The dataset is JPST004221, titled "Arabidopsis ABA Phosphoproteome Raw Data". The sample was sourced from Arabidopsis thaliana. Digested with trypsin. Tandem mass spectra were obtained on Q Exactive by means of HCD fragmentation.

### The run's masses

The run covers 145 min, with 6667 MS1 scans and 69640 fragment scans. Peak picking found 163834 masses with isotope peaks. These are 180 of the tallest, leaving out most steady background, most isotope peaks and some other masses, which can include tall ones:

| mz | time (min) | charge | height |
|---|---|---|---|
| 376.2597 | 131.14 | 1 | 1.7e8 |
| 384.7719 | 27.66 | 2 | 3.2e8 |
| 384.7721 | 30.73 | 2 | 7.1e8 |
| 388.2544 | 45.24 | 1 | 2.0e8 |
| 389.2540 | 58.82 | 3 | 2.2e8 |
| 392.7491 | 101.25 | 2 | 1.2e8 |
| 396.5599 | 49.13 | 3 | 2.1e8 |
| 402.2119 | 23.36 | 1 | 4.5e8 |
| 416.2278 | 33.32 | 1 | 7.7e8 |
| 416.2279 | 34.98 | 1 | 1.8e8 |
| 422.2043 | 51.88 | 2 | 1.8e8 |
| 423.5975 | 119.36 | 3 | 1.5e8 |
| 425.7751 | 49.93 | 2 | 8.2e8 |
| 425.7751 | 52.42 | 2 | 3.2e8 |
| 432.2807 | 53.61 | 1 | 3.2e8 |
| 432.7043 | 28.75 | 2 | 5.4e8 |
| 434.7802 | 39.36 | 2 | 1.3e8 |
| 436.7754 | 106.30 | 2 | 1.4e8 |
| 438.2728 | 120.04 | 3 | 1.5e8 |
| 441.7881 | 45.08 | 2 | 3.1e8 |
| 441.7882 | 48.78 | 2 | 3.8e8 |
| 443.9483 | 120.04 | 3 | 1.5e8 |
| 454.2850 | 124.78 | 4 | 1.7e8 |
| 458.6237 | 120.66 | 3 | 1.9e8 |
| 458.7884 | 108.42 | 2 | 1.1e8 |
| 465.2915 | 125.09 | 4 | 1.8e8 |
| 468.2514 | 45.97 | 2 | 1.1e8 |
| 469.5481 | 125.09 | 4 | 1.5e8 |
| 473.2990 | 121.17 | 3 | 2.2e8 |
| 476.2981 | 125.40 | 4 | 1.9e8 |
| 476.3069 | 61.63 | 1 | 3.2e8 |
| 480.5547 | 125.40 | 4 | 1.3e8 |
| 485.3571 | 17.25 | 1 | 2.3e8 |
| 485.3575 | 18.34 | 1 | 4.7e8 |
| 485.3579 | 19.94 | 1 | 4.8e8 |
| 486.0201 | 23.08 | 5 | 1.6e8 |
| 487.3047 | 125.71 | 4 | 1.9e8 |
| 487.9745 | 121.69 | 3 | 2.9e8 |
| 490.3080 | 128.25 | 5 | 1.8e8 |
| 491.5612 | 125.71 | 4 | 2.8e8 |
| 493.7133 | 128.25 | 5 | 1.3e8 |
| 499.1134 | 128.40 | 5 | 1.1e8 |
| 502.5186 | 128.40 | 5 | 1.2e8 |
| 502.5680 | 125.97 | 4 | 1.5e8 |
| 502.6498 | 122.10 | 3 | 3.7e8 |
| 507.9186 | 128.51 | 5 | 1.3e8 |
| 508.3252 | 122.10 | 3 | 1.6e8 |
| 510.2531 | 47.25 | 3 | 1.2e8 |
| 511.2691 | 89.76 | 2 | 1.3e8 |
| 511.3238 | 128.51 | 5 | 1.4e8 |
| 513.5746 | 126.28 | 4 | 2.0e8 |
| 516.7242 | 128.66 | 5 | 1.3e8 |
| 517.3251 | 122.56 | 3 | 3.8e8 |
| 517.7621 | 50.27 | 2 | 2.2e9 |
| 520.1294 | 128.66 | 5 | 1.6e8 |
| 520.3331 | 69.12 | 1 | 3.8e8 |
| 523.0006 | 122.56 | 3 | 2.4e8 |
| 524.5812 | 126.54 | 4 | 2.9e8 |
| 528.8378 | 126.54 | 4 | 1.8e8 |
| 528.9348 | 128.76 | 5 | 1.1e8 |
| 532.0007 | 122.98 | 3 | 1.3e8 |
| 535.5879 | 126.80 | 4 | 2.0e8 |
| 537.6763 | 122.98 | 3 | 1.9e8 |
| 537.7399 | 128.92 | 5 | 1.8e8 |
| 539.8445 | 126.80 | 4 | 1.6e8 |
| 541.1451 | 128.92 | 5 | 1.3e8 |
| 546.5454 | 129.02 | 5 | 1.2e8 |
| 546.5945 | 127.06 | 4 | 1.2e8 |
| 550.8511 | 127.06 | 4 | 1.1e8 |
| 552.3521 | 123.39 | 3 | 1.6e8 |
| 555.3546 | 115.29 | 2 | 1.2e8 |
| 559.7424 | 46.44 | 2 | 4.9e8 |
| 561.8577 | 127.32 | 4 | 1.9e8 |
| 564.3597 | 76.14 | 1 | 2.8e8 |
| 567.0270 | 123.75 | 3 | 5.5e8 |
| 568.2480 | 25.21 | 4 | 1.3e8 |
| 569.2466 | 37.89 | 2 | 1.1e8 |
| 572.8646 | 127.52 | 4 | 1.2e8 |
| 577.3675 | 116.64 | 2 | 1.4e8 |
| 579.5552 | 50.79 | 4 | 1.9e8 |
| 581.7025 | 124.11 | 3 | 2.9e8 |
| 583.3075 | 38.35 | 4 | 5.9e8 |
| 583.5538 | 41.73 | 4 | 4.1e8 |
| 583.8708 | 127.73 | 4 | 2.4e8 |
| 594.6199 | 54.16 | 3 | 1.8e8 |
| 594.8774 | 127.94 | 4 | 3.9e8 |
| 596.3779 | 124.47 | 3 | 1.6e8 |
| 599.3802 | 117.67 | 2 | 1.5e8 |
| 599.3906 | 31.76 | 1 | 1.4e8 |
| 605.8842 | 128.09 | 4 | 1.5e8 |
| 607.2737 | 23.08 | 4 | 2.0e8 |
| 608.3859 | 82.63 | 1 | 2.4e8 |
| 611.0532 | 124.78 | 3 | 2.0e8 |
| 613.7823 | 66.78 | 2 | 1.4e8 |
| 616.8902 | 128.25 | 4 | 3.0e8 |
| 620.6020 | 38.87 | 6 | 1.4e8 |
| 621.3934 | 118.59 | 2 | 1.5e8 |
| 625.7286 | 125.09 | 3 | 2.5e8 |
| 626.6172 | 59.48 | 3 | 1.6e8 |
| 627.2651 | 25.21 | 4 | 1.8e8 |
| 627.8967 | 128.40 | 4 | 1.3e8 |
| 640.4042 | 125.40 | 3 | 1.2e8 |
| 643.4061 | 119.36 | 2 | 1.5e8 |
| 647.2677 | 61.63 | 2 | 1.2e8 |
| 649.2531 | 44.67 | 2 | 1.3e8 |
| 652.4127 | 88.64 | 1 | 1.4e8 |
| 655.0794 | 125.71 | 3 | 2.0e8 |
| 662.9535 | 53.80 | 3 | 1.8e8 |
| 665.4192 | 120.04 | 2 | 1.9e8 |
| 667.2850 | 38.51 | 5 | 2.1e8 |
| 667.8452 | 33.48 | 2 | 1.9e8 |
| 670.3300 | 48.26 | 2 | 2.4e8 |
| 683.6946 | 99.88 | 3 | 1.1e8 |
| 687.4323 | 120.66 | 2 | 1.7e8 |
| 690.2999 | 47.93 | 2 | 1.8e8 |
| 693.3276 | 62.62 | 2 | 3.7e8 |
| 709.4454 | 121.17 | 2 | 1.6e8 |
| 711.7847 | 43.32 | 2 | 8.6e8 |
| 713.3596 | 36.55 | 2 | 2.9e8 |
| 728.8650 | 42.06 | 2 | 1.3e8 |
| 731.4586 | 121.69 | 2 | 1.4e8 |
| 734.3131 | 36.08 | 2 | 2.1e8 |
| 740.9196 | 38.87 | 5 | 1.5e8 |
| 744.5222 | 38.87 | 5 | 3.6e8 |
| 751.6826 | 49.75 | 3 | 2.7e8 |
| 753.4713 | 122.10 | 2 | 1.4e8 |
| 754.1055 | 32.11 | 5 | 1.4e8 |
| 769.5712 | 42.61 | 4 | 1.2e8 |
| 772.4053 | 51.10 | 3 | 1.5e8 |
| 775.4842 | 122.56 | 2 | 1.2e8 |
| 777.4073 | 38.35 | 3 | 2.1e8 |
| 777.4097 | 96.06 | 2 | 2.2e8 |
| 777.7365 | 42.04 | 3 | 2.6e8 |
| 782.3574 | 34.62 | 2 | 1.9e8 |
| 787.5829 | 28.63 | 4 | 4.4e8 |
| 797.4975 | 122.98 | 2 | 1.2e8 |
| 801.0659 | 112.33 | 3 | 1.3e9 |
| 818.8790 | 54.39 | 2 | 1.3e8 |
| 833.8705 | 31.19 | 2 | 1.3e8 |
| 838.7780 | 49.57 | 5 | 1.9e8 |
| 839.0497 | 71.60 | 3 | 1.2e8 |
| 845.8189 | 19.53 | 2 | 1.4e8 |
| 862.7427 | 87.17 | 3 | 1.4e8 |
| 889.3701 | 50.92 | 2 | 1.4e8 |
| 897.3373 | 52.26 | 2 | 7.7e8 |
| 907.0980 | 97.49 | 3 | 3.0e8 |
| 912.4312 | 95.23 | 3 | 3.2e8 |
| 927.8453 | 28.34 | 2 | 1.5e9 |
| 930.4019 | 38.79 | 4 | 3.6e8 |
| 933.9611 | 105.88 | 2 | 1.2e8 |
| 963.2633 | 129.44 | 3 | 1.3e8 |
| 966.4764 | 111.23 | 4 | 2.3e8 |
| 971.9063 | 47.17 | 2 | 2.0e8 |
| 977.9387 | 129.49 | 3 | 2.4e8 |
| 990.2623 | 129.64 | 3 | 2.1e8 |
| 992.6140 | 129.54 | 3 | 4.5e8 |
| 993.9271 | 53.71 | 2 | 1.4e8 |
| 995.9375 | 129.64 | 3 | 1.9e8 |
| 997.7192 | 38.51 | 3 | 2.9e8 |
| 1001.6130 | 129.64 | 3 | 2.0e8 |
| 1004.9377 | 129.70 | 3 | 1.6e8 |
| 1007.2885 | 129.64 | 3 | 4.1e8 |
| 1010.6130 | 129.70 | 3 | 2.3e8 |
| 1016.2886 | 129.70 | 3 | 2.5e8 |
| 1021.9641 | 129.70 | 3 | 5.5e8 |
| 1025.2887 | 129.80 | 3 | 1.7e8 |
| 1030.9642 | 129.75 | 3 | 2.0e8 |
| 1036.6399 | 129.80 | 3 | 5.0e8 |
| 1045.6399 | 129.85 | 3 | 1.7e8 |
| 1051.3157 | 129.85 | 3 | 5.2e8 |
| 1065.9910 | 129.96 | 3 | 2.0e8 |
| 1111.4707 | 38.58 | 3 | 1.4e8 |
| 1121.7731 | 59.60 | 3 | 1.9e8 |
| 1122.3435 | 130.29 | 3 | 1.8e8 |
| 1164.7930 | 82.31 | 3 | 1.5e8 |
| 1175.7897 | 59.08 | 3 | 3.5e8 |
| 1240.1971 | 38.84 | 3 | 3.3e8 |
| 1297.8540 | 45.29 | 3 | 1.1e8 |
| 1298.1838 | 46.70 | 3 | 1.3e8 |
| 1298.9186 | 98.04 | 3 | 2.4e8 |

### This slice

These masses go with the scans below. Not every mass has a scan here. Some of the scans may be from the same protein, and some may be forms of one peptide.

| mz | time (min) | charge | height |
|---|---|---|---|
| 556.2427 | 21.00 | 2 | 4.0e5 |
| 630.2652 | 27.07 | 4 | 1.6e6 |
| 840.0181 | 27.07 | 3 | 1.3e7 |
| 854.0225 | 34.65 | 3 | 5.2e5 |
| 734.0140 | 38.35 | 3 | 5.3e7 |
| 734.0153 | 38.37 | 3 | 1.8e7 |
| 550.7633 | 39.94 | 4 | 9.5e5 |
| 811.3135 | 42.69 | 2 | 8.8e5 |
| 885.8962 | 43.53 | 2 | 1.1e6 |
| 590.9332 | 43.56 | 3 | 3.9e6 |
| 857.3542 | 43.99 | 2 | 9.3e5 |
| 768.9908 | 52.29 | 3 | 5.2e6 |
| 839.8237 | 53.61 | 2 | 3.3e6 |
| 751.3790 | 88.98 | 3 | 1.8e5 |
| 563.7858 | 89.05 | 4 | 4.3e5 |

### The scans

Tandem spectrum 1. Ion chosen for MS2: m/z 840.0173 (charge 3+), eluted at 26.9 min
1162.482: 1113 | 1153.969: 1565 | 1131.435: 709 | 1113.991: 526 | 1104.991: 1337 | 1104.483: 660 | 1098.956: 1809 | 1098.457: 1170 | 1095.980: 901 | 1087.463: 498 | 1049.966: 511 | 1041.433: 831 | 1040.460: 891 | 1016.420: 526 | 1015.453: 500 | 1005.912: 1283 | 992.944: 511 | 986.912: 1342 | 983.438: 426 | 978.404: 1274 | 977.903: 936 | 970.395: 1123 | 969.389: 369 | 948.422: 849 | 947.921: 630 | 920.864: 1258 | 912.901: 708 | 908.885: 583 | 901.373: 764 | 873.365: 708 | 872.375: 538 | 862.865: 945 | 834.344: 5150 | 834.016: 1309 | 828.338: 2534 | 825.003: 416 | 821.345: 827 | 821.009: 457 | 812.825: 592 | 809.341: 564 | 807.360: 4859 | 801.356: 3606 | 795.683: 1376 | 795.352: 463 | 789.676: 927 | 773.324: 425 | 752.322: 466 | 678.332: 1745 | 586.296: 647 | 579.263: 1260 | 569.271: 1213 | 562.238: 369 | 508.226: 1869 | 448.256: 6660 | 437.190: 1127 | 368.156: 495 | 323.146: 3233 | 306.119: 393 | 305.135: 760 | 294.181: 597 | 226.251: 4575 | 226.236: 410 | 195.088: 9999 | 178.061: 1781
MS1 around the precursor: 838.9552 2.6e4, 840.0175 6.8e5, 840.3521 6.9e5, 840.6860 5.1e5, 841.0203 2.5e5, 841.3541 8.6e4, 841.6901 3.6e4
Interpreted peaks: b2 (195.088) | y2 (294.181) | b3-H2O (305.135) | b3-NH3 (306.119) | b3 (323.146) | b4 (437.190) | y4 (448.256) | b5 (508.226) | b6-NH3 (562.238) | b6 (579.263) | b7 (678.332) | y7 (773.324) | prec-H3PO4^3 (807.360) | b15^2 (809.341) | y15^2 (812.825) | y23^3 (821.009) | y23^3+i (821.345) | prec-H2O^3 (834.016) | prec-NH3^3 (834.344) | b17^2 (873.365) | y9 (901.373) | b18^2 (908.885) | y17^2 (920.864) | y18^2 (970.395) | b20-H3PO4^2 (986.912) | y19^2 (1005.912) | y20^2 (1041.433) | y21^2 (1098.457) | y21^2+i (1098.956) | y11 (1131.435) | y22-NH3^2 (1153.969) | y22^2 (1162.482)
Ranked matches:
1. GHQNAAVSENQNHDDGAASS[Phospho]PGFK, 0.85
2. GHQNAAVSENQNHDDGAAS[Phospho]SPGFK, 0.10
The fragments leave the site open.
Source protein: 4-hydroxyphenylpyruvate dioxygenase (HPD, P93836)

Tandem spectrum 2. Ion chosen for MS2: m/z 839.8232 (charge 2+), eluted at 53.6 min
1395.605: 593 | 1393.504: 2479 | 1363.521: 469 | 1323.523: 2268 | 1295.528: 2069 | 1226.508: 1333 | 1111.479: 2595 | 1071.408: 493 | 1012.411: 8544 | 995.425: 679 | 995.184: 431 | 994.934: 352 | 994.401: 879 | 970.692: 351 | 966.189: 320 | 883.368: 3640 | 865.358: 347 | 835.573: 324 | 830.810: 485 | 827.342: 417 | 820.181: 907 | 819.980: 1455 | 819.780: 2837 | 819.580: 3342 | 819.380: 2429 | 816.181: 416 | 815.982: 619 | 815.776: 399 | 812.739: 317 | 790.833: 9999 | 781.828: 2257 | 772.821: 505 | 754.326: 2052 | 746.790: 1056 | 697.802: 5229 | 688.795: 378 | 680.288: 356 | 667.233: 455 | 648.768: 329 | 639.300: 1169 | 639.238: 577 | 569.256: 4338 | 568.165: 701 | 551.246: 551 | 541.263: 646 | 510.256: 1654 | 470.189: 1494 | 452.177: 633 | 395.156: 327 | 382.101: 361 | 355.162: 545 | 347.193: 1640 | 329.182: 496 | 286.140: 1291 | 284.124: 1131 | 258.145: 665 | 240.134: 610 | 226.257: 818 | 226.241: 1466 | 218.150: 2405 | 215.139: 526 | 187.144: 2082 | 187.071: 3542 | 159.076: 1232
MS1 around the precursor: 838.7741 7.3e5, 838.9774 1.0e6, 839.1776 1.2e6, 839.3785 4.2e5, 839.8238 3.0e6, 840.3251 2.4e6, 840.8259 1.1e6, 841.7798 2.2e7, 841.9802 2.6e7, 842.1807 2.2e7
Interpreted peaks: a2 (159.076) | b2 (187.071) | y2 (218.150) | a3 (258.145) | b3 (286.140) | y3-H2O (329.182) | y3 (347.193) | b4-H3PO4 (355.162) | int. VS[Phospho]D (382.101) | b5-H3PO4 (470.189) | y4 (510.256) | b5 (568.165) | b6-H3PO4 (569.256) | a6 (639.238) | y5 (639.300) | b6 (667.233) | y12-H3PO4^2 (697.802) | y12^2 (746.790) | y6 (754.326) | prec-H3PO4^2 (790.833) | b8-H3PO4 (827.342) | prec-H2O^2 (830.810) | y7-H2O (865.358) | y7 (883.368) | y8-H2O (994.401) | y8 (1012.411) | b10-H3PO4 (1071.408) | y9 (1111.479) | y10 (1226.508) | y11-H3PO4 (1295.528) | b12-H3PO4 (1363.521) | y11 (1393.504)
Ranked matches:
1. GEVS[Phospho]DVEEDEYEAK, 0.99
Source protein: Eukaryotic translation initiation factor 3 subunit B (TIF3B1, Q9C5Z1)

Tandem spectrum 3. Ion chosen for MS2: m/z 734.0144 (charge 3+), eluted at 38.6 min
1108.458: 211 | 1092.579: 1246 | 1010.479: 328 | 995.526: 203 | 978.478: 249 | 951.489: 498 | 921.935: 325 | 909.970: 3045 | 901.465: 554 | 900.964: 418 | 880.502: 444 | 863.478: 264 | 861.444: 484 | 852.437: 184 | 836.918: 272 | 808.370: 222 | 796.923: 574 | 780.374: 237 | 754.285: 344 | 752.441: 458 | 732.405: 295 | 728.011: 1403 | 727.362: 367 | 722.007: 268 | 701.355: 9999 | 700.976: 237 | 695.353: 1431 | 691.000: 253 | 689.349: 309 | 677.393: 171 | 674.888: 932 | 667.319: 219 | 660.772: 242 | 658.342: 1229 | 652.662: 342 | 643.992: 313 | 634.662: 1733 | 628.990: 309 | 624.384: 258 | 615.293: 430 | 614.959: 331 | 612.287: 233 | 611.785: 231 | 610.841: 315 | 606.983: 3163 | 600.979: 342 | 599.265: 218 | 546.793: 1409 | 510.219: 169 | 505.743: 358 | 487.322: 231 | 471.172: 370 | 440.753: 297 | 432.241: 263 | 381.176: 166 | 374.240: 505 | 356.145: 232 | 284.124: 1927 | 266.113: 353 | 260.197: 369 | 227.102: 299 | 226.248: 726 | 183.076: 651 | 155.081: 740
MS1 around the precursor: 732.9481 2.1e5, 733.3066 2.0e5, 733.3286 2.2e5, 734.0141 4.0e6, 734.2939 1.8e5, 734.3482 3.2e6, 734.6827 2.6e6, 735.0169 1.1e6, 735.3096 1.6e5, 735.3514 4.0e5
Interpreted peaks: b2-H2O (183.076) | int. PE (227.102) | y2 (260.197) | b3-H3PO4 (284.124) | int. PEE (356.145) | y3 (374.240) | b4-H3PO4 (381.176) | y8-NH3^2 (432.241) | y8^2 (440.753) | int. PEED (471.172) | y4 (487.322) | b9-H3PO4^2 (505.743) | b5-H3PO4 (510.219) | y10^2 (546.793) | int. PEEDK (599.265) | y16^3 (606.983) | y11^2 (610.841) | b11-H3PO4^2 (611.785) | b11-H3PO4^2+i (612.287) | y5 (624.384) | b11^2 (660.772) | y17^3 (667.319) | y12^2 (674.888) | y18^3 (691.000) | prec-H3PO4^3 (701.355) | int. PEEDKK (727.362) | prec-H2O^3 (728.011) | y13^2 (732.405) | y7 (752.441) | b7-H3PO4 (754.285) | y14^2 (796.923) | b15-H3PO4^2 (808.370) | y15-H2O^2 (852.437) | y15^2 (861.444) | y8-NH3 (863.478) | y8 (880.502) | y16-H2O^2 (900.964) | y16-NH3^2 (901.465) | y16^2 (909.970) | b17-H3PO4^2 (921.935) | y17-H3PO4^2 (951.489) | b18-H3PO4^2 (978.478) | y9 (995.526) | b9-H3PO4 (1010.479) | y10 (1092.579) | b9 (1108.458)
Ranked matches:
1. [Acetyl]-SAT[Phospho]PEEDKKPDQGAHINLK, 0.80
2. [Acetyl]-S[Phospho]ATPEEDKKPDQGAHINLK, 0.20
The fragments leave the site open.
Source protein: Small ubiquitin-related modifier 2 (SUMO2, Q9FLP6)

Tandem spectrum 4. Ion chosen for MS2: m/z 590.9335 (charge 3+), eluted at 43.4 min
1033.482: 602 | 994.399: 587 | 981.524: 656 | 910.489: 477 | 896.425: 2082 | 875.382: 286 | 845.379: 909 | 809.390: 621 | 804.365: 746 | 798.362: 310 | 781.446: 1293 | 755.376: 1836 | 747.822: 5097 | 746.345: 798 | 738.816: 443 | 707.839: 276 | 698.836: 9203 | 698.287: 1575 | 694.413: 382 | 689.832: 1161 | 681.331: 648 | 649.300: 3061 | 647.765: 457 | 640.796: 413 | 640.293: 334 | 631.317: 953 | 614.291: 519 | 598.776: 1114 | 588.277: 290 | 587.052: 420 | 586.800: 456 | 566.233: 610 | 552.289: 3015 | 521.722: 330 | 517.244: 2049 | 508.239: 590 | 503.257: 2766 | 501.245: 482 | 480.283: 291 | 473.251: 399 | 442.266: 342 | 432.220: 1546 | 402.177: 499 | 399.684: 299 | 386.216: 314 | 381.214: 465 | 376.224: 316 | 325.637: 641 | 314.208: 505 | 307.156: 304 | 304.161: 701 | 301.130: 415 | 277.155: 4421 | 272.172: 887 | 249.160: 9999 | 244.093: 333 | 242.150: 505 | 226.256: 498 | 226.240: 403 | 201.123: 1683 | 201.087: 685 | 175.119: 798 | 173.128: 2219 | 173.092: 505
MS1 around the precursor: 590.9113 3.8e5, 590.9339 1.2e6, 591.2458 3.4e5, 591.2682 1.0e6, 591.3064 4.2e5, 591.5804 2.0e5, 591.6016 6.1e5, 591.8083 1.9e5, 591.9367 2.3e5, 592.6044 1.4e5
Interpreted peaks: int. VT-CO (173.128) | y1 (175.119) | int. VT (201.123) | a2 (249.160) | y2 (272.172) | b2 (277.155) | int. YH (301.130) | int. LVT (314.208) | y5^2 (325.637) | b3 (376.224) | y3 (386.216) | int. TYH (402.177) | int. VTYH (501.245) | y9-H3PO4^2 (517.244) | y5-H3PO4 (552.289) | y9^2 (566.233) | y10-H3PO4^2 (598.776) | y10^2 (647.765) | y11-H3PO4^2 (649.300) | y6-H3PO4 (681.331) | y11^2 (698.287) | y12-H3PO4^2 (698.836) | y12-H2O^2 (738.816) | y12^2 (747.822) | y13-H3PO4^2 (755.376) | y13^2 (804.365) | y7-H3PO4 (809.390) | y8-H3PO4 (896.425) | y8 (994.399) | y9-H3PO4 (1033.482)
Ranked matches:
1. YLVTYHSQEPS[Phospho]NPR, 0.95
Source protein: Eukaryotic translation initiation factor 3 subunit B (TIF3B1, Q9C5Z1)

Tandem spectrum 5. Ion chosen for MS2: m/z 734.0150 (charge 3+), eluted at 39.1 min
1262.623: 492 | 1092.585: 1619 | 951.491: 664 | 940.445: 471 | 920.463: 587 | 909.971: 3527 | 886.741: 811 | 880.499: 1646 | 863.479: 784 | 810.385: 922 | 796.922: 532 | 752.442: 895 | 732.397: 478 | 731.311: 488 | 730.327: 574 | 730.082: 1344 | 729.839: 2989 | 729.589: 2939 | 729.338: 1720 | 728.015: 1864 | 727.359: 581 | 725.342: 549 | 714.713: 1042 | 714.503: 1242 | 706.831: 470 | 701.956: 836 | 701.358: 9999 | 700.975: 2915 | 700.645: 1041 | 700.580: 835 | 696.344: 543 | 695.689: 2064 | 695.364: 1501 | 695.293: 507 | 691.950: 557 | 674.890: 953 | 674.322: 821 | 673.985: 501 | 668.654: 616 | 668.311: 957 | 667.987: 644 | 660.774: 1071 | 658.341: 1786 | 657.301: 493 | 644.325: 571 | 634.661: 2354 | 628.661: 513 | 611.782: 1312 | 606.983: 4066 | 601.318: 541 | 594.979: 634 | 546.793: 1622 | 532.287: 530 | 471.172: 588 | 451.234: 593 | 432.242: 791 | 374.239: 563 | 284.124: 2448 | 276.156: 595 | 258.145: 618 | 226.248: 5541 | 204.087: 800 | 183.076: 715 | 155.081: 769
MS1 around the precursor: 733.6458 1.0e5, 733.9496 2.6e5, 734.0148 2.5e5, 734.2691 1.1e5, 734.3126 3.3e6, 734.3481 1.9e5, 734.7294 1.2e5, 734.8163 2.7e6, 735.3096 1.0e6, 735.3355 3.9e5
Interpreted peaks: b2-H2O (183.076) | b3-H3PO4 (284.124) | y3 (374.239) | y8-NH3^2 (432.242) | int. PEED (471.172) | y10^2 (546.793) | y16^3 (606.983) | b11-H3PO4^2 (611.782) | b11^2 (660.774) | y12^2 (674.890) | prec-H3PO4^3 (701.358) | int. PEEDKK (727.359) | prec-H2O^3 (728.015) | y13^2 (732.397) | y7 (752.442) | y14^2 (796.922) | y8-NH3 (863.479) | y8 (880.499) | y16^2 (909.971) | y17-H3PO4^2 (951.491) | y10 (1092.585)
Ranked matches:
1. [Acetyl]-SAT[Phospho]PEEDKKPDQGAHINLK, 0.70
2. [Acetyl]-S[Phospho]ATPEEDKKPDQGAHINLK, 0.30
The fragments leave the site open.
Source protein: Small ubiquitin-related modifier 2 (SUMO2, Q9FLP6)

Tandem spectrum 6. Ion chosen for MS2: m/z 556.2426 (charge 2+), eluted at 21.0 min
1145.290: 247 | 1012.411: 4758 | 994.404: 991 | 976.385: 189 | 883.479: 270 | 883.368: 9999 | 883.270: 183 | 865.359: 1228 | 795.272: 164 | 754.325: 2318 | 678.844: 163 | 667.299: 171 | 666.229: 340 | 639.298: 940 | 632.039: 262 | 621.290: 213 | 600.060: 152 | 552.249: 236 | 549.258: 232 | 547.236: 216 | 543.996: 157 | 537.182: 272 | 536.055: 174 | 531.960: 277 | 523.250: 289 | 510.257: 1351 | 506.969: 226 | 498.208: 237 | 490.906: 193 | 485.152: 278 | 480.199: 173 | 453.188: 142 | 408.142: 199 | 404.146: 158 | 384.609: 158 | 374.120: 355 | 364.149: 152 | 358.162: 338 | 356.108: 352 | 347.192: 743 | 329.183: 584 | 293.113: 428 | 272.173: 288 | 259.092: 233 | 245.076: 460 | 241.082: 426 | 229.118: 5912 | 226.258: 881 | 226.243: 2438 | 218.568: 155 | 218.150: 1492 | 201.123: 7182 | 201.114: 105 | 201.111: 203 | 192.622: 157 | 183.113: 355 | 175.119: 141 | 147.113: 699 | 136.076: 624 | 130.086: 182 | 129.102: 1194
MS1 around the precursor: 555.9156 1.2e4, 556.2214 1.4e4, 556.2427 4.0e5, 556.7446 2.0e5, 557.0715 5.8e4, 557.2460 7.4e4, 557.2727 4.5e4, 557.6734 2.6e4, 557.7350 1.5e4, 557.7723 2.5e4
Relative to scan 2, the neutral mass is about 567.16 Da lighter. Shared peaks include scan 2's y2, y3, y4, y5, y6, y7 and y8.
Interpreted peaks: y1-H2O (129.102) | y1-NH3 (130.086) | Imm-Y (136.076) | y1 (147.113) | a2 (201.123) | y2 (218.150) | b2 (229.118) | int. EE-H2O (241.082) | int. ED (245.076) | int. EE (259.092) | int. EY (293.113) | y3-H2O (329.183) | y3 (347.192) | int. EED-H2O (356.108) | b3 (358.162) | int. YEA (364.149) | int. EED (374.120) | int. DEY (408.142) | y4 (510.257) | int. EDEY (537.182) | prec-H2O^2 (547.236) | y5-H2O (621.290) | y5 (639.298) | y6 (754.325) | y7-H2O (865.359) | y7 (883.368) | y8-H2O (994.404) | y8 (1012.411)
Ranked matches:
1. VEEDEYEAK, 0.99
Source protein: Eukaryotic translation initiation factor 3 subunit B (TIF3B1, Q9C5Z1)

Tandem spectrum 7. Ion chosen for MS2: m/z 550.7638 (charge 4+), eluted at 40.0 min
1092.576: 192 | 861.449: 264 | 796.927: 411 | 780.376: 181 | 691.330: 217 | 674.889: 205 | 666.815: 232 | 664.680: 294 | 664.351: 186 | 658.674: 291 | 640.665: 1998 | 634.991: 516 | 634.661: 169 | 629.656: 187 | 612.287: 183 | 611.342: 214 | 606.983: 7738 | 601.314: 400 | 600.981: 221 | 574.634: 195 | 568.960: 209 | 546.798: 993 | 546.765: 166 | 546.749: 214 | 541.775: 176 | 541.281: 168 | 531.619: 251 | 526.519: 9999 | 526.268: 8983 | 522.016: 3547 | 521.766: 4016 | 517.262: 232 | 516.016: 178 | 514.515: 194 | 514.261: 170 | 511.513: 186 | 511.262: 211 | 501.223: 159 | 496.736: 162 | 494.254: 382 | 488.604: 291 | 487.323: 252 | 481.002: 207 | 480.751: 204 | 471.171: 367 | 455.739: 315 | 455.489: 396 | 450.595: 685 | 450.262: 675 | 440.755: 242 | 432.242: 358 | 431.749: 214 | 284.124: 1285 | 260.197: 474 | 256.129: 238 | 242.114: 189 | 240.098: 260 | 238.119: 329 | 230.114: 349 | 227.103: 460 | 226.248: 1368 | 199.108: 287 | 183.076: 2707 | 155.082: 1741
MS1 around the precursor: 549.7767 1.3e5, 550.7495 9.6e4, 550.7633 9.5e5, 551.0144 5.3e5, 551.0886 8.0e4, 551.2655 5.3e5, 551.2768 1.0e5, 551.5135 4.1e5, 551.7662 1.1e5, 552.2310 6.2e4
Interpreted peaks: b2-H3PO4 (183.076) | int. TP (199.108) | int. PE (227.103) | y2 (260.197) | b3-H3PO4 (284.124) | y8-NH3^2 (432.242) | y8^2 (440.755) | y12^3 (450.262) | y12^3+i (450.595) | y16^4 (455.489) | y16^4+i (455.739) | int. PEED (471.171) | y17^4 (480.751) | y17^4+i (481.002) | y4 (487.323) | y13^3 (488.604) | prec-H3PO4^4 (526.268) | prec-H3PO4^4+i (526.519) | y14^3 (531.619) | y10^2 (546.798) | y15^3 (574.634) | y16^3 (606.983) | y17^3 (640.665) | y18^3 (664.351) | y18^3+i (664.680) | y12^2 (674.889) | y14^2 (796.927) | y15^2 (861.449) | y10 (1092.576)
Ranked matches:
1. [Acetyl]-S[Phospho]ATPEEDKKPDQGAHINLK, 0.50
2. [Acetyl]-SAT[Phospho]PEEDKKPDQGAHINLK, 0.45
The fragments leave the site open.
Source protein: Small ubiquitin-related modifier 2 (SUMO2, Q9FLP6)

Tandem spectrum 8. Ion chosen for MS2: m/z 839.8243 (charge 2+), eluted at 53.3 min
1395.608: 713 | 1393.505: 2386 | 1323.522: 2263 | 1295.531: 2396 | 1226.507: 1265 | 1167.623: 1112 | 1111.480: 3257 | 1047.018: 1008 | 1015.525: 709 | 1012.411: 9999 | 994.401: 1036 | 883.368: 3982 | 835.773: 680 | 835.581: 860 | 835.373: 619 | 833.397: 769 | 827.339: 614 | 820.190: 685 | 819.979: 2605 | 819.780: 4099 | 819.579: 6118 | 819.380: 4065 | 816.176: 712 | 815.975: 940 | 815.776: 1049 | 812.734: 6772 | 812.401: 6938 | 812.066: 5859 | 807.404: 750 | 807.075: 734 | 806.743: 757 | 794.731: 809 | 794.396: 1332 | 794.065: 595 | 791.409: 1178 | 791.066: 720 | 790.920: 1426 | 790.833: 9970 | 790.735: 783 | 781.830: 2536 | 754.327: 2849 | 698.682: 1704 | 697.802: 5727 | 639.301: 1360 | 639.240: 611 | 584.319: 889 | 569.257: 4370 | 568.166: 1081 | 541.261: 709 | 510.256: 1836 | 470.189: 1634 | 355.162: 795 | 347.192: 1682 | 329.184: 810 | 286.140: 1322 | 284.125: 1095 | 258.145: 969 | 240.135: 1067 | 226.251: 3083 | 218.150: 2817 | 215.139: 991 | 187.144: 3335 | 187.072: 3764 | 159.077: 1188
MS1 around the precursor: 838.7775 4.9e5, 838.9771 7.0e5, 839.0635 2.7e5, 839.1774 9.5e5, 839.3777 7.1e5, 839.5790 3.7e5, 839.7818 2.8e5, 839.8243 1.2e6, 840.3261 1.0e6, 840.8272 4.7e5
The same precursor as scan 2 and at about the same time. Shared peaks include scan 2's y4, y5, y6, y7, y8, y9, y10 and y11.
Interpreted peaks: a2 (159.077) | b2 (187.072) | y2 (218.150) | a3 (258.145) | b3 (286.140) | y3-H2O (329.184) | y3 (347.192) | b4-H3PO4 (355.162) | b5-H3PO4 (470.189) | y4 (510.256) | b5 (568.166) | b6-H3PO4 (569.257) | y5 (639.301) | y12-H3PO4^2 (697.802) | y6 (754.327) | prec-H3PO4^2 (790.833) | b8-H3PO4 (827.339) | y7 (883.368) | y8-H2O (994.401) | y8 (1012.411) | y9 (1111.480) | y10 (1226.507) | y11-H3PO4 (1295.531) | y11 (1393.505)
Ranked matches:
1. GEVS[Phospho]DVEEDEYEAK, 0.99
Source protein: Eukaryotic translation initiation factor 3 subunit B (TIF3B1, Q9C5Z1)

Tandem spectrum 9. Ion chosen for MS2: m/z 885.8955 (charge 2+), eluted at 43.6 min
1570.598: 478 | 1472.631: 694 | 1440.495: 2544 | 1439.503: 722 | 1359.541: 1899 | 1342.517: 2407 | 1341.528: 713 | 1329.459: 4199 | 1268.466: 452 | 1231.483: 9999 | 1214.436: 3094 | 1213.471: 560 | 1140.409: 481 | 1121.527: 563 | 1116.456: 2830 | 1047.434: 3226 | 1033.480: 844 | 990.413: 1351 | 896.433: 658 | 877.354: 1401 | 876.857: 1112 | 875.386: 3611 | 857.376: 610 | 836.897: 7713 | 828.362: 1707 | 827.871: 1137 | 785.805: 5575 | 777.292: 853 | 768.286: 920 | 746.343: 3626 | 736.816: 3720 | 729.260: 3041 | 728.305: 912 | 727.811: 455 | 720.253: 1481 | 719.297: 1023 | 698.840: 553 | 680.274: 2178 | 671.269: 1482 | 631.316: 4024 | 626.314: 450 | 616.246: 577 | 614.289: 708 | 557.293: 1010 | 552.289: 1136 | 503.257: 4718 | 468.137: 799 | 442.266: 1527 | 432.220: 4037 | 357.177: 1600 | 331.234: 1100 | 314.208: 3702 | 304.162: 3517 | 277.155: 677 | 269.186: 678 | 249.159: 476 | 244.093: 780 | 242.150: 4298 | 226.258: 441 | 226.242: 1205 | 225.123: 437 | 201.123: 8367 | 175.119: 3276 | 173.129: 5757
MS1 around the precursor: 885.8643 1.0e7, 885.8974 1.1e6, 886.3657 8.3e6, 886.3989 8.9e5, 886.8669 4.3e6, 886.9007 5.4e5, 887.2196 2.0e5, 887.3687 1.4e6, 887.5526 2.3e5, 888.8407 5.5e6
Interpreted peaks: y1 (175.119) | a2 (249.159) | b2 (277.155) | y5-H3PO4 (552.289) | y12-H3PO4^2 (698.840) | prec-H3PO4^2 (836.897) | y8-H3PO4 (896.433) | y9-H3PO4 (1033.480) | b9 (1121.527)
Ranked matches:
1. YLVTYHSQEPS[Phospho]NPR, 0.65
2. YLVTYHS[Phospho]QEPSNPR, 0.20
3. YLVT[Phospho]YHSQEPSNPR, 0.05
The fragments leave the site open.
Source protein: Eukaryotic translation initiation factor 3 subunit B (TIF3B1, Q9C5Z1)

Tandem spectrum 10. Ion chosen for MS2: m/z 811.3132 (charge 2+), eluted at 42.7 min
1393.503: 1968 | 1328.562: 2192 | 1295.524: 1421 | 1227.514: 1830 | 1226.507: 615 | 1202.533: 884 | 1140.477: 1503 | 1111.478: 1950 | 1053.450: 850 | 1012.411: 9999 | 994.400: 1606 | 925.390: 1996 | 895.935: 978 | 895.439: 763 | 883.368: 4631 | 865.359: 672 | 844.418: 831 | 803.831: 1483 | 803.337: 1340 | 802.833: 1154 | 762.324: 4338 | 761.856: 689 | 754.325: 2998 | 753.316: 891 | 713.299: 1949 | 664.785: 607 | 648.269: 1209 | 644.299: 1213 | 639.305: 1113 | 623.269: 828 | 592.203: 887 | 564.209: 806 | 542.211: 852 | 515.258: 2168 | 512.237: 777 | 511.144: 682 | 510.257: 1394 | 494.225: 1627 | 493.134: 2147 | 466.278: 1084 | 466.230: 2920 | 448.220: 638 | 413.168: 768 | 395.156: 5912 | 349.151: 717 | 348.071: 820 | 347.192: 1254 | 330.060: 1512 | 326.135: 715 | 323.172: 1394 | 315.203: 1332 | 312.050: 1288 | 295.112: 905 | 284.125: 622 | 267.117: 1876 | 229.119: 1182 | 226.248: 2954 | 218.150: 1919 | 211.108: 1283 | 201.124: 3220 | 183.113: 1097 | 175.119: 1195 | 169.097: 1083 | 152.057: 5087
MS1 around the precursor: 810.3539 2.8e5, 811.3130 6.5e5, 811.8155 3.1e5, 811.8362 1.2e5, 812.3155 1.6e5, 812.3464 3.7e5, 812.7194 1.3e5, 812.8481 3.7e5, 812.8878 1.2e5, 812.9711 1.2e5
Against scan 2, this peptide measures about 57.02 Da lighter. The peaks in common include scan 2's y4, y5, y6, y7, y8, y9, y10 and y11. Moved by the same mass: scan 2's b3 to 229.119 (b2 here), b5 to 511.144 (b4 here).
Interpreted peaks: a2 (201.124) | b2-H2O (211.108) | y2 (218.150) | b2 (229.119) | y3 (347.192) | b4-H3PO4 (413.168) | b4-H2O (493.134) | y4 (510.257) | b4 (511.144) | b5-H3PO4 (512.237) | b5-H2O (592.203) | y5 (639.305) | y11-H3PO4^2 (648.269) | y6 (754.325) | prec-H3PO4^2 (762.324) | y7-H2O (865.359) | y7 (883.368) | y8-H2O (994.400) | y8 (1012.411) | y9 (1111.478) | y10 (1226.507) | y11-H3PO4 (1295.524) | y11 (1393.503)
Ranked matches:
1. EVS[Phospho]DVEEDEYEAK, 0.99
Source protein: Eukaryotic translation initiation factor 3 subunit B (TIF3B1, Q9C5Z1)

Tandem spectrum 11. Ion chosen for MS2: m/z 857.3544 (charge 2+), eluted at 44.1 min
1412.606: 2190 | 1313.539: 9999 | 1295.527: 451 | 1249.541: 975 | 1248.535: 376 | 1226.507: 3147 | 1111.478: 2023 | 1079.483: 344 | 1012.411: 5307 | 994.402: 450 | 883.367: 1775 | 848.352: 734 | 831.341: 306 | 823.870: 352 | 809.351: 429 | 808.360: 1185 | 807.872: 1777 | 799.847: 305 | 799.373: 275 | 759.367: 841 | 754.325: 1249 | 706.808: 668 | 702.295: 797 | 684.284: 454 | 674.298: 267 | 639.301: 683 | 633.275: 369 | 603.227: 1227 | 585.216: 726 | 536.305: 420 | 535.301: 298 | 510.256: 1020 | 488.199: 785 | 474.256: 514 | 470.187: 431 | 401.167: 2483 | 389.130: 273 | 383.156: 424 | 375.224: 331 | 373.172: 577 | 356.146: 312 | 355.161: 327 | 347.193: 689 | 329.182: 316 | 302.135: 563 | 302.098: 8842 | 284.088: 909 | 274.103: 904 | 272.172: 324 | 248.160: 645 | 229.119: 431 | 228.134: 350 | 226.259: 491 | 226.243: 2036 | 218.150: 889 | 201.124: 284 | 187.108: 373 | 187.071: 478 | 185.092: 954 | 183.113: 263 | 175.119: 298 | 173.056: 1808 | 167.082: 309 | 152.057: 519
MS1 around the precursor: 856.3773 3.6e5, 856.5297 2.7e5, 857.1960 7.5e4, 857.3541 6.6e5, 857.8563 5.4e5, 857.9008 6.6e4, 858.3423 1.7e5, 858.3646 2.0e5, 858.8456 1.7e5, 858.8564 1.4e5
Against scan 6, this peptide measures about 602.22 Da heavier. Recurring here: scan 6's y2, y3, y4, y5, y6, y7 and y8. Shifted by that mass: scan 6's b2 to 831.341 (b8 here).
Interpreted peaks: b2 (173.056) | int. GE (187.071) | int. VS (187.108) | y2-NH3 (201.124) | y2 (218.150) | int. EV (229.119) | a3 (274.103) | b3-H2O (284.088) | b3 (302.098) | int. VSD (302.135) | y3-H2O (329.182) | y3 (347.193) | a4 (373.172) | b4-H2O (383.156) | b4 (401.167) | b5-H2O (470.187) | b5 (488.199) | y4 (510.256) | b6-H2O (585.216) | b6 (603.227) | y5 (639.301) | a7 (674.298) | b7-H2O (684.284) | b7 (702.295) | y12^2 (706.808) | y6 (754.325) | y14^2 (799.847) | b8 (831.341) | prec-H2O^2 (848.352) | y7 (883.367) | y8-H2O (994.402) | y8 (1012.411) | y9 (1111.478) | y10 (1226.507) | y11-H2O (1295.527) | y11 (1313.539) | y12 (1412.606)
Ranked matches:
1. DGEVSDVEEDEYEAK, 0.99
Source protein: Eukaryotic translation initiation factor 3 subunit B (TIF3B1, Q9C5Z1)

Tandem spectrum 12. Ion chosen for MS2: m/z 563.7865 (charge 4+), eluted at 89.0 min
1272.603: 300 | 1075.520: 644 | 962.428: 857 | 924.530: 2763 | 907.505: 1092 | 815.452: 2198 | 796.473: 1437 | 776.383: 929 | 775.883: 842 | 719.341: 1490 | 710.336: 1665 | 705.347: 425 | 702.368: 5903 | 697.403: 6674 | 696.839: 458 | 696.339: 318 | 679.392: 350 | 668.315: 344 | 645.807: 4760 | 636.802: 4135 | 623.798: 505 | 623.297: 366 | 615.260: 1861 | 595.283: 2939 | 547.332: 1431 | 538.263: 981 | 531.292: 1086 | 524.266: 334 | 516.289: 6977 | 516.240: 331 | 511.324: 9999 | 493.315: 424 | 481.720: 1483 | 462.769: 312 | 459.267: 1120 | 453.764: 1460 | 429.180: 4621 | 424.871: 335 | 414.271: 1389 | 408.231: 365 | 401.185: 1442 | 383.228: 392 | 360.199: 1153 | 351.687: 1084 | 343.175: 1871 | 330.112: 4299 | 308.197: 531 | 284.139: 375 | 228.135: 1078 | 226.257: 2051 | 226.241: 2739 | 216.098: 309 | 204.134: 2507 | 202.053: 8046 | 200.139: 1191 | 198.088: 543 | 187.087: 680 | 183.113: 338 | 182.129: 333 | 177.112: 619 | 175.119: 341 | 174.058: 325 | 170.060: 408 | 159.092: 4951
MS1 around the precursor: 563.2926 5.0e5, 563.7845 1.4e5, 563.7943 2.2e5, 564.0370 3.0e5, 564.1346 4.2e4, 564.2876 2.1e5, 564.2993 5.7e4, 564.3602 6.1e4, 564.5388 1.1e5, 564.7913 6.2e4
Interpreted peaks: Imm-W (159.092) | y1 (175.119) | int. NT-H2O (198.088) | int. IN-CO (200.139) | int. NT (216.098) | int. IN (228.135) | y3-NH3 (343.175) | y6^2 (351.687) | y3 (360.199) | y7^2 (408.231) | y4 (459.267) | b9^2 (481.720) | y5 (516.289) | b10^2 (538.263) | b11^2 (595.283) | b12-H2O^2 (636.802) | b12^2 (645.807) | y6 (702.368) | b13-H2O^2 (710.336) | b13^2 (719.341) | b14^2 (775.883) | b14^2+i (776.383) | y7 (815.452) | b9 (962.428) | b10 (1075.520) | b12-H2O (1272.603)
Ranked matches:
1. LTGHHETADINTFLWGVANR, 0.99
Source protein: Glutamine synthetase cytosolic isozyme 1-2 (GLN1-2, Q8LCE1) (or a close relative)

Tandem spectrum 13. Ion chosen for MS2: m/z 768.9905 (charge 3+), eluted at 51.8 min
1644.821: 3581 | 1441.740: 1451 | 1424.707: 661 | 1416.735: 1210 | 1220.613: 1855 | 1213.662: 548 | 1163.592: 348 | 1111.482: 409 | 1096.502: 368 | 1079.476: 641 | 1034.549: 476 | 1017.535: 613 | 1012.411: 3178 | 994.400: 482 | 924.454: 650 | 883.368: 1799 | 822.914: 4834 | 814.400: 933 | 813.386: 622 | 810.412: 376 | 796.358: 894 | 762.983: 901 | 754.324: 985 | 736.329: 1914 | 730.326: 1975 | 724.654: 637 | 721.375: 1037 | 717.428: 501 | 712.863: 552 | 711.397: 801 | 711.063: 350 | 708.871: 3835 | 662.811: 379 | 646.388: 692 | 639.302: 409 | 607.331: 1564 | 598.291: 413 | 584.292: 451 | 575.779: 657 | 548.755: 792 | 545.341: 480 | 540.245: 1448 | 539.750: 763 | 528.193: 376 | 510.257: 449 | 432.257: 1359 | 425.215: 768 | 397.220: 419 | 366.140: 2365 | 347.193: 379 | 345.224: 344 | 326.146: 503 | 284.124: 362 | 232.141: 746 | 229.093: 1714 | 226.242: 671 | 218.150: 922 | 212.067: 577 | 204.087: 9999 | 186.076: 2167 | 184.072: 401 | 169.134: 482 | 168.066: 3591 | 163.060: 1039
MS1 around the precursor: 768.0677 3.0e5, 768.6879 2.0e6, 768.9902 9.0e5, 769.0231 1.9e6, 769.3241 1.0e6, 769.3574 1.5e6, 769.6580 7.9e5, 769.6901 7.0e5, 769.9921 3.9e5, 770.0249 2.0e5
Against scan 8, this peptide measures about 626.32 Da heavier. Recurring here: scan 8's y2, y3, y4, y5, y6, y7, y8 and y9. Shifted by that mass: that scan's b2 to 813.386 (b7 here).
Interpreted peaks: y2 (218.150) | y3 (347.193) | y4 (510.257) | b10-H3PO4^2 (548.755) | b11-H3PO4^2 (598.291) | y5 (639.302) | b12-H3PO4^2 (662.811) | prec-H3PO4^3 (736.329) | y6 (754.324) | prec-H2O^3 (762.983) | b7-NH3 (796.358) | b7 (813.386) | y7 (883.368) | y8-H2O (994.400) | y8 (1012.411) | b10-H3PO4 (1096.502) | y9 (1111.482)
Ranked matches:
1. QNLRDGEVS[Phospho]DVEEDEYEAK, 0.99
Source protein: Eukaryotic translation initiation factor 3 subunit B (TIF3B1, Q9C5Z1)

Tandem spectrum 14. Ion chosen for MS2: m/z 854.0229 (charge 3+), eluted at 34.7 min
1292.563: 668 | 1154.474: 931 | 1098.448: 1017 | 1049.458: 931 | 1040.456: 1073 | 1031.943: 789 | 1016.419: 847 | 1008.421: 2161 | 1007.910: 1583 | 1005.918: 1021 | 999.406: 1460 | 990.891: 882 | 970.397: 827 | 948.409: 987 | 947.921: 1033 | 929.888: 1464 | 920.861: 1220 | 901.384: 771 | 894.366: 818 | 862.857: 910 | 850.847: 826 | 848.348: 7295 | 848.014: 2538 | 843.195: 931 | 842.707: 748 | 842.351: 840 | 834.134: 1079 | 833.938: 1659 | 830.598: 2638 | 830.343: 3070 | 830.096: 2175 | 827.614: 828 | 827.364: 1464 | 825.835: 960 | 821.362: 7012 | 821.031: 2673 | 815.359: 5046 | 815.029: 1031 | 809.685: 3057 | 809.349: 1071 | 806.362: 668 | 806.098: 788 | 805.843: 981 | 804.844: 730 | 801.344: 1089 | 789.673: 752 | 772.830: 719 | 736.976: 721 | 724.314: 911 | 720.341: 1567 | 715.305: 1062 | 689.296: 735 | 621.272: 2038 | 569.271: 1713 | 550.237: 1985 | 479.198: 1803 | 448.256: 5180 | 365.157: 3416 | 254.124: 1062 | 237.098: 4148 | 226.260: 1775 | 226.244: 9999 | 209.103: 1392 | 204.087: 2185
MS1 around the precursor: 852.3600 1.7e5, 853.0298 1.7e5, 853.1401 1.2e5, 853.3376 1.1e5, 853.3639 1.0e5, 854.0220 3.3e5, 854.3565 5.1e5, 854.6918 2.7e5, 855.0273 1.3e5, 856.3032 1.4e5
Compared with scan 1, this peptide measures about 42.02 Da heavier. Recurring here: scan 1's y4, y9, y17^2, y18^2, y19^2 and y21^2. Moved by the same mass: scan 1's b2 to 237.098, b3 to 365.157, b4 to 479.198, b5 to 550.237, b6 to 621.272.
Interpreted peaks: a2 (209.103) | b2 (237.098) | b3 (365.157) | y4 (448.256) | b4 (479.198) | b5 (550.237) | b6 (621.272) | b13^2 (715.305) | b7 (720.341) | b14^2 (772.830) | prec-H3PO4^3 (821.362) | b15^2 (830.343) | prec-H2O^3 (848.014) | prec-NH3^3 (848.348) | b17^2 (894.366) | y9 (901.384) | y17^2 (920.861) | b18^2 (929.888) | y18^2 (970.397) | y19^2 (1005.918) | b20-H3PO4^2 (1007.910) | y10 (1016.419) | y21-H3PO4^2 (1049.458) | y21^2 (1098.448) | b12 (1292.563)
Ranked matches:
1. [Acetyl]-GHQNAAVSENQNHDDGAASS[Phospho]PGFK, 0.80
2. [Acetyl]-GHQNAAVSENQNHDDGAAS[Phospho]SPGFK, 0.20
The fragments leave the site open.
Source protein: 4-hydroxyphenylpyruvate dioxygenase (HPD, P93836)

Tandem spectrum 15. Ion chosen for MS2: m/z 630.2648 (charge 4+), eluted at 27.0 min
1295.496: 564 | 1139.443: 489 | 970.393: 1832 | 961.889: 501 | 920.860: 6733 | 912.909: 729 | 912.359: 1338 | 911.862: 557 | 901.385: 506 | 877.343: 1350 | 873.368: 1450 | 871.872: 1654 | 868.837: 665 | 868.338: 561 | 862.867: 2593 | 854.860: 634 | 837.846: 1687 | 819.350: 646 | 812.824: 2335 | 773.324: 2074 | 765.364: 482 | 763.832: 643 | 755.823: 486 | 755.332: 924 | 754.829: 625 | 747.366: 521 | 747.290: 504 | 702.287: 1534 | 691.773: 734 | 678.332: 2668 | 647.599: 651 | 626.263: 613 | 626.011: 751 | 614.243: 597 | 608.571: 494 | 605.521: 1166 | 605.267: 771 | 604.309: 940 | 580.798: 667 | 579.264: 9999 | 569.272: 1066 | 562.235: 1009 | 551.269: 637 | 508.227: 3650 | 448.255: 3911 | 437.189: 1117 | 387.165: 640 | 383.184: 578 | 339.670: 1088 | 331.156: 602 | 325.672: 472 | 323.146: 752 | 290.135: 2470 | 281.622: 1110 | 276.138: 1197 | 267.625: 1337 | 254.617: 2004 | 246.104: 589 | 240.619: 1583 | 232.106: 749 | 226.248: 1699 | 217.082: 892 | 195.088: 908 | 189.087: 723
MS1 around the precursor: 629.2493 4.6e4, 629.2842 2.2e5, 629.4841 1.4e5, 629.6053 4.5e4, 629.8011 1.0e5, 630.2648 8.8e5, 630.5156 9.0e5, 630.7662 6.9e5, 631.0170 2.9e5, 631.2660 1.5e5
Same neutral mass as scan 1, in a different charge state and at about the same time. Shared peaks include scan 1's b7, b17^2, y4, y7, y9, y15^2, y17^2 and y18^2.
Interpreted peaks: int. SE-CO (189.087) | b2 (195.088) | int. SE (217.082) | b5-NH3^2 (246.104) | b5^2 (254.617) | b6-NH3^2 (281.622) | b6^2 (290.135) | b3 (323.146) | b7-NH3^2 (331.156) | b7^2 (339.670) | b8^2 (383.184) | y7^2 (387.165) | b4 (437.189) | y4 (448.255) | b5 (508.227) | a6 (551.269) | b6-NH3 (562.235) | b6 (579.264) | y6-H3PO4 (604.309) | y17^3 (614.243) | prec-NH3^4 (626.011) | prec-NH3^4+i (626.263) | b7 (678.332) | y13^2 (691.773) | y6 (702.287) | y14-NH3^2 (747.290) | y15-H3PO4^2 (763.832) | b8 (765.364) | y7 (773.324) | y15^2 (812.824) | b16^2 (837.846) | y16-H2O^2 (868.338) | y16-NH3^2 (868.837) | y17-H3PO4^2 (871.872) | b17^2 (873.368) | y16^2 (877.343) | y9 (901.385) | y17-H2O^2 (911.862) | y17^2 (920.860) | y18-NH3^2 (961.889) | y18^2 (970.393)
Ranked matches:
1. GHQNAAVSENQNHDDGAASS[Phospho]PGFK, 0.85
2. GHQNAAVSENQNHDDGAAS[Phospho]SPGFK, 0.10
The fragments leave the site open.
Source protein: 4-hydroxyphenylpyruvate dioxygenase (HPD, P93836)

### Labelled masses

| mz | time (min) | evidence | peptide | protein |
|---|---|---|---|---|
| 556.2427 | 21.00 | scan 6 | VEEDEYEAK | TIF3B1 |
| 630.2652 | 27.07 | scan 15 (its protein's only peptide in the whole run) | GHQNAAVSENQNHDDGAASS[Phospho]PGFK (site uncertain) | HPD (rests on one peptide) |
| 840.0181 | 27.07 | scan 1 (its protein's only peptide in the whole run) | GHQNAAVSENQNHDDGAASS[Phospho]PGFK (site uncertain) | HPD (rests on one peptide) |
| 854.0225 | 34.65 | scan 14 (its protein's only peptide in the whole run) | [Acetyl]-GHQNAAVSENQNHDDGAASS[Phospho]PGFK (site uncertain) | HPD (rests on one peptide) |
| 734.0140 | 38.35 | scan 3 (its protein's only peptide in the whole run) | [Acetyl]-SAT[Phospho]PEEDKKPDQGAHINLK (site uncertain) | SUMO2 (rests on one peptide) |
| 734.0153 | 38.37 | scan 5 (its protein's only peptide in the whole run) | [Acetyl]-SAT[Phospho]PEEDKKPDQGAHINLK (site uncertain) | SUMO2 (rests on one peptide) |
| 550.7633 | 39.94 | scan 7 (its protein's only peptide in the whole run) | [Acetyl]-S[Phospho]ATPEEDKKPDQGAHINLK (site uncertain) | SUMO2 (rests on one peptide) |
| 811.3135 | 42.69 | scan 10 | EVS[Phospho]DVEEDEYEAK | TIF3B1 |
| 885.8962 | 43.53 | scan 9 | YLVTYHSQEPS[Phospho]NPR (site uncertain) | TIF3B1 |
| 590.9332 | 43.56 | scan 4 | YLVTYHSQEPS[Phospho]NPR | TIF3B1 |
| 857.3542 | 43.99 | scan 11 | DGEVSDVEEDEYEAK | TIF3B1 |
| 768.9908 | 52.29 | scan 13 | QNLRDGEVS[Phospho]DVEEDEYEAK | TIF3B1 |
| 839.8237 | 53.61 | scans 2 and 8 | GEVS[Phospho]DVEEDEYEAK | TIF3B1 |
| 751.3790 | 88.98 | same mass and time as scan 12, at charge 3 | LTGHHETADINTFLWGVANR | GLN1-2 (or a close relative) |
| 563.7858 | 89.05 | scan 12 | LTGHHETADINTFLWGVANR | GLN1-2 (or a close relative) |

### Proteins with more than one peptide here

- Scans 2, 4, 6, 8, 9, 10, 11 and 13: 6 peptides of Eukaryotic translation initiation factor 3 subunit B (TIF3B1, Q9C5Z1). These scans cover residues 263-276 and 676-694 of its 712 residues.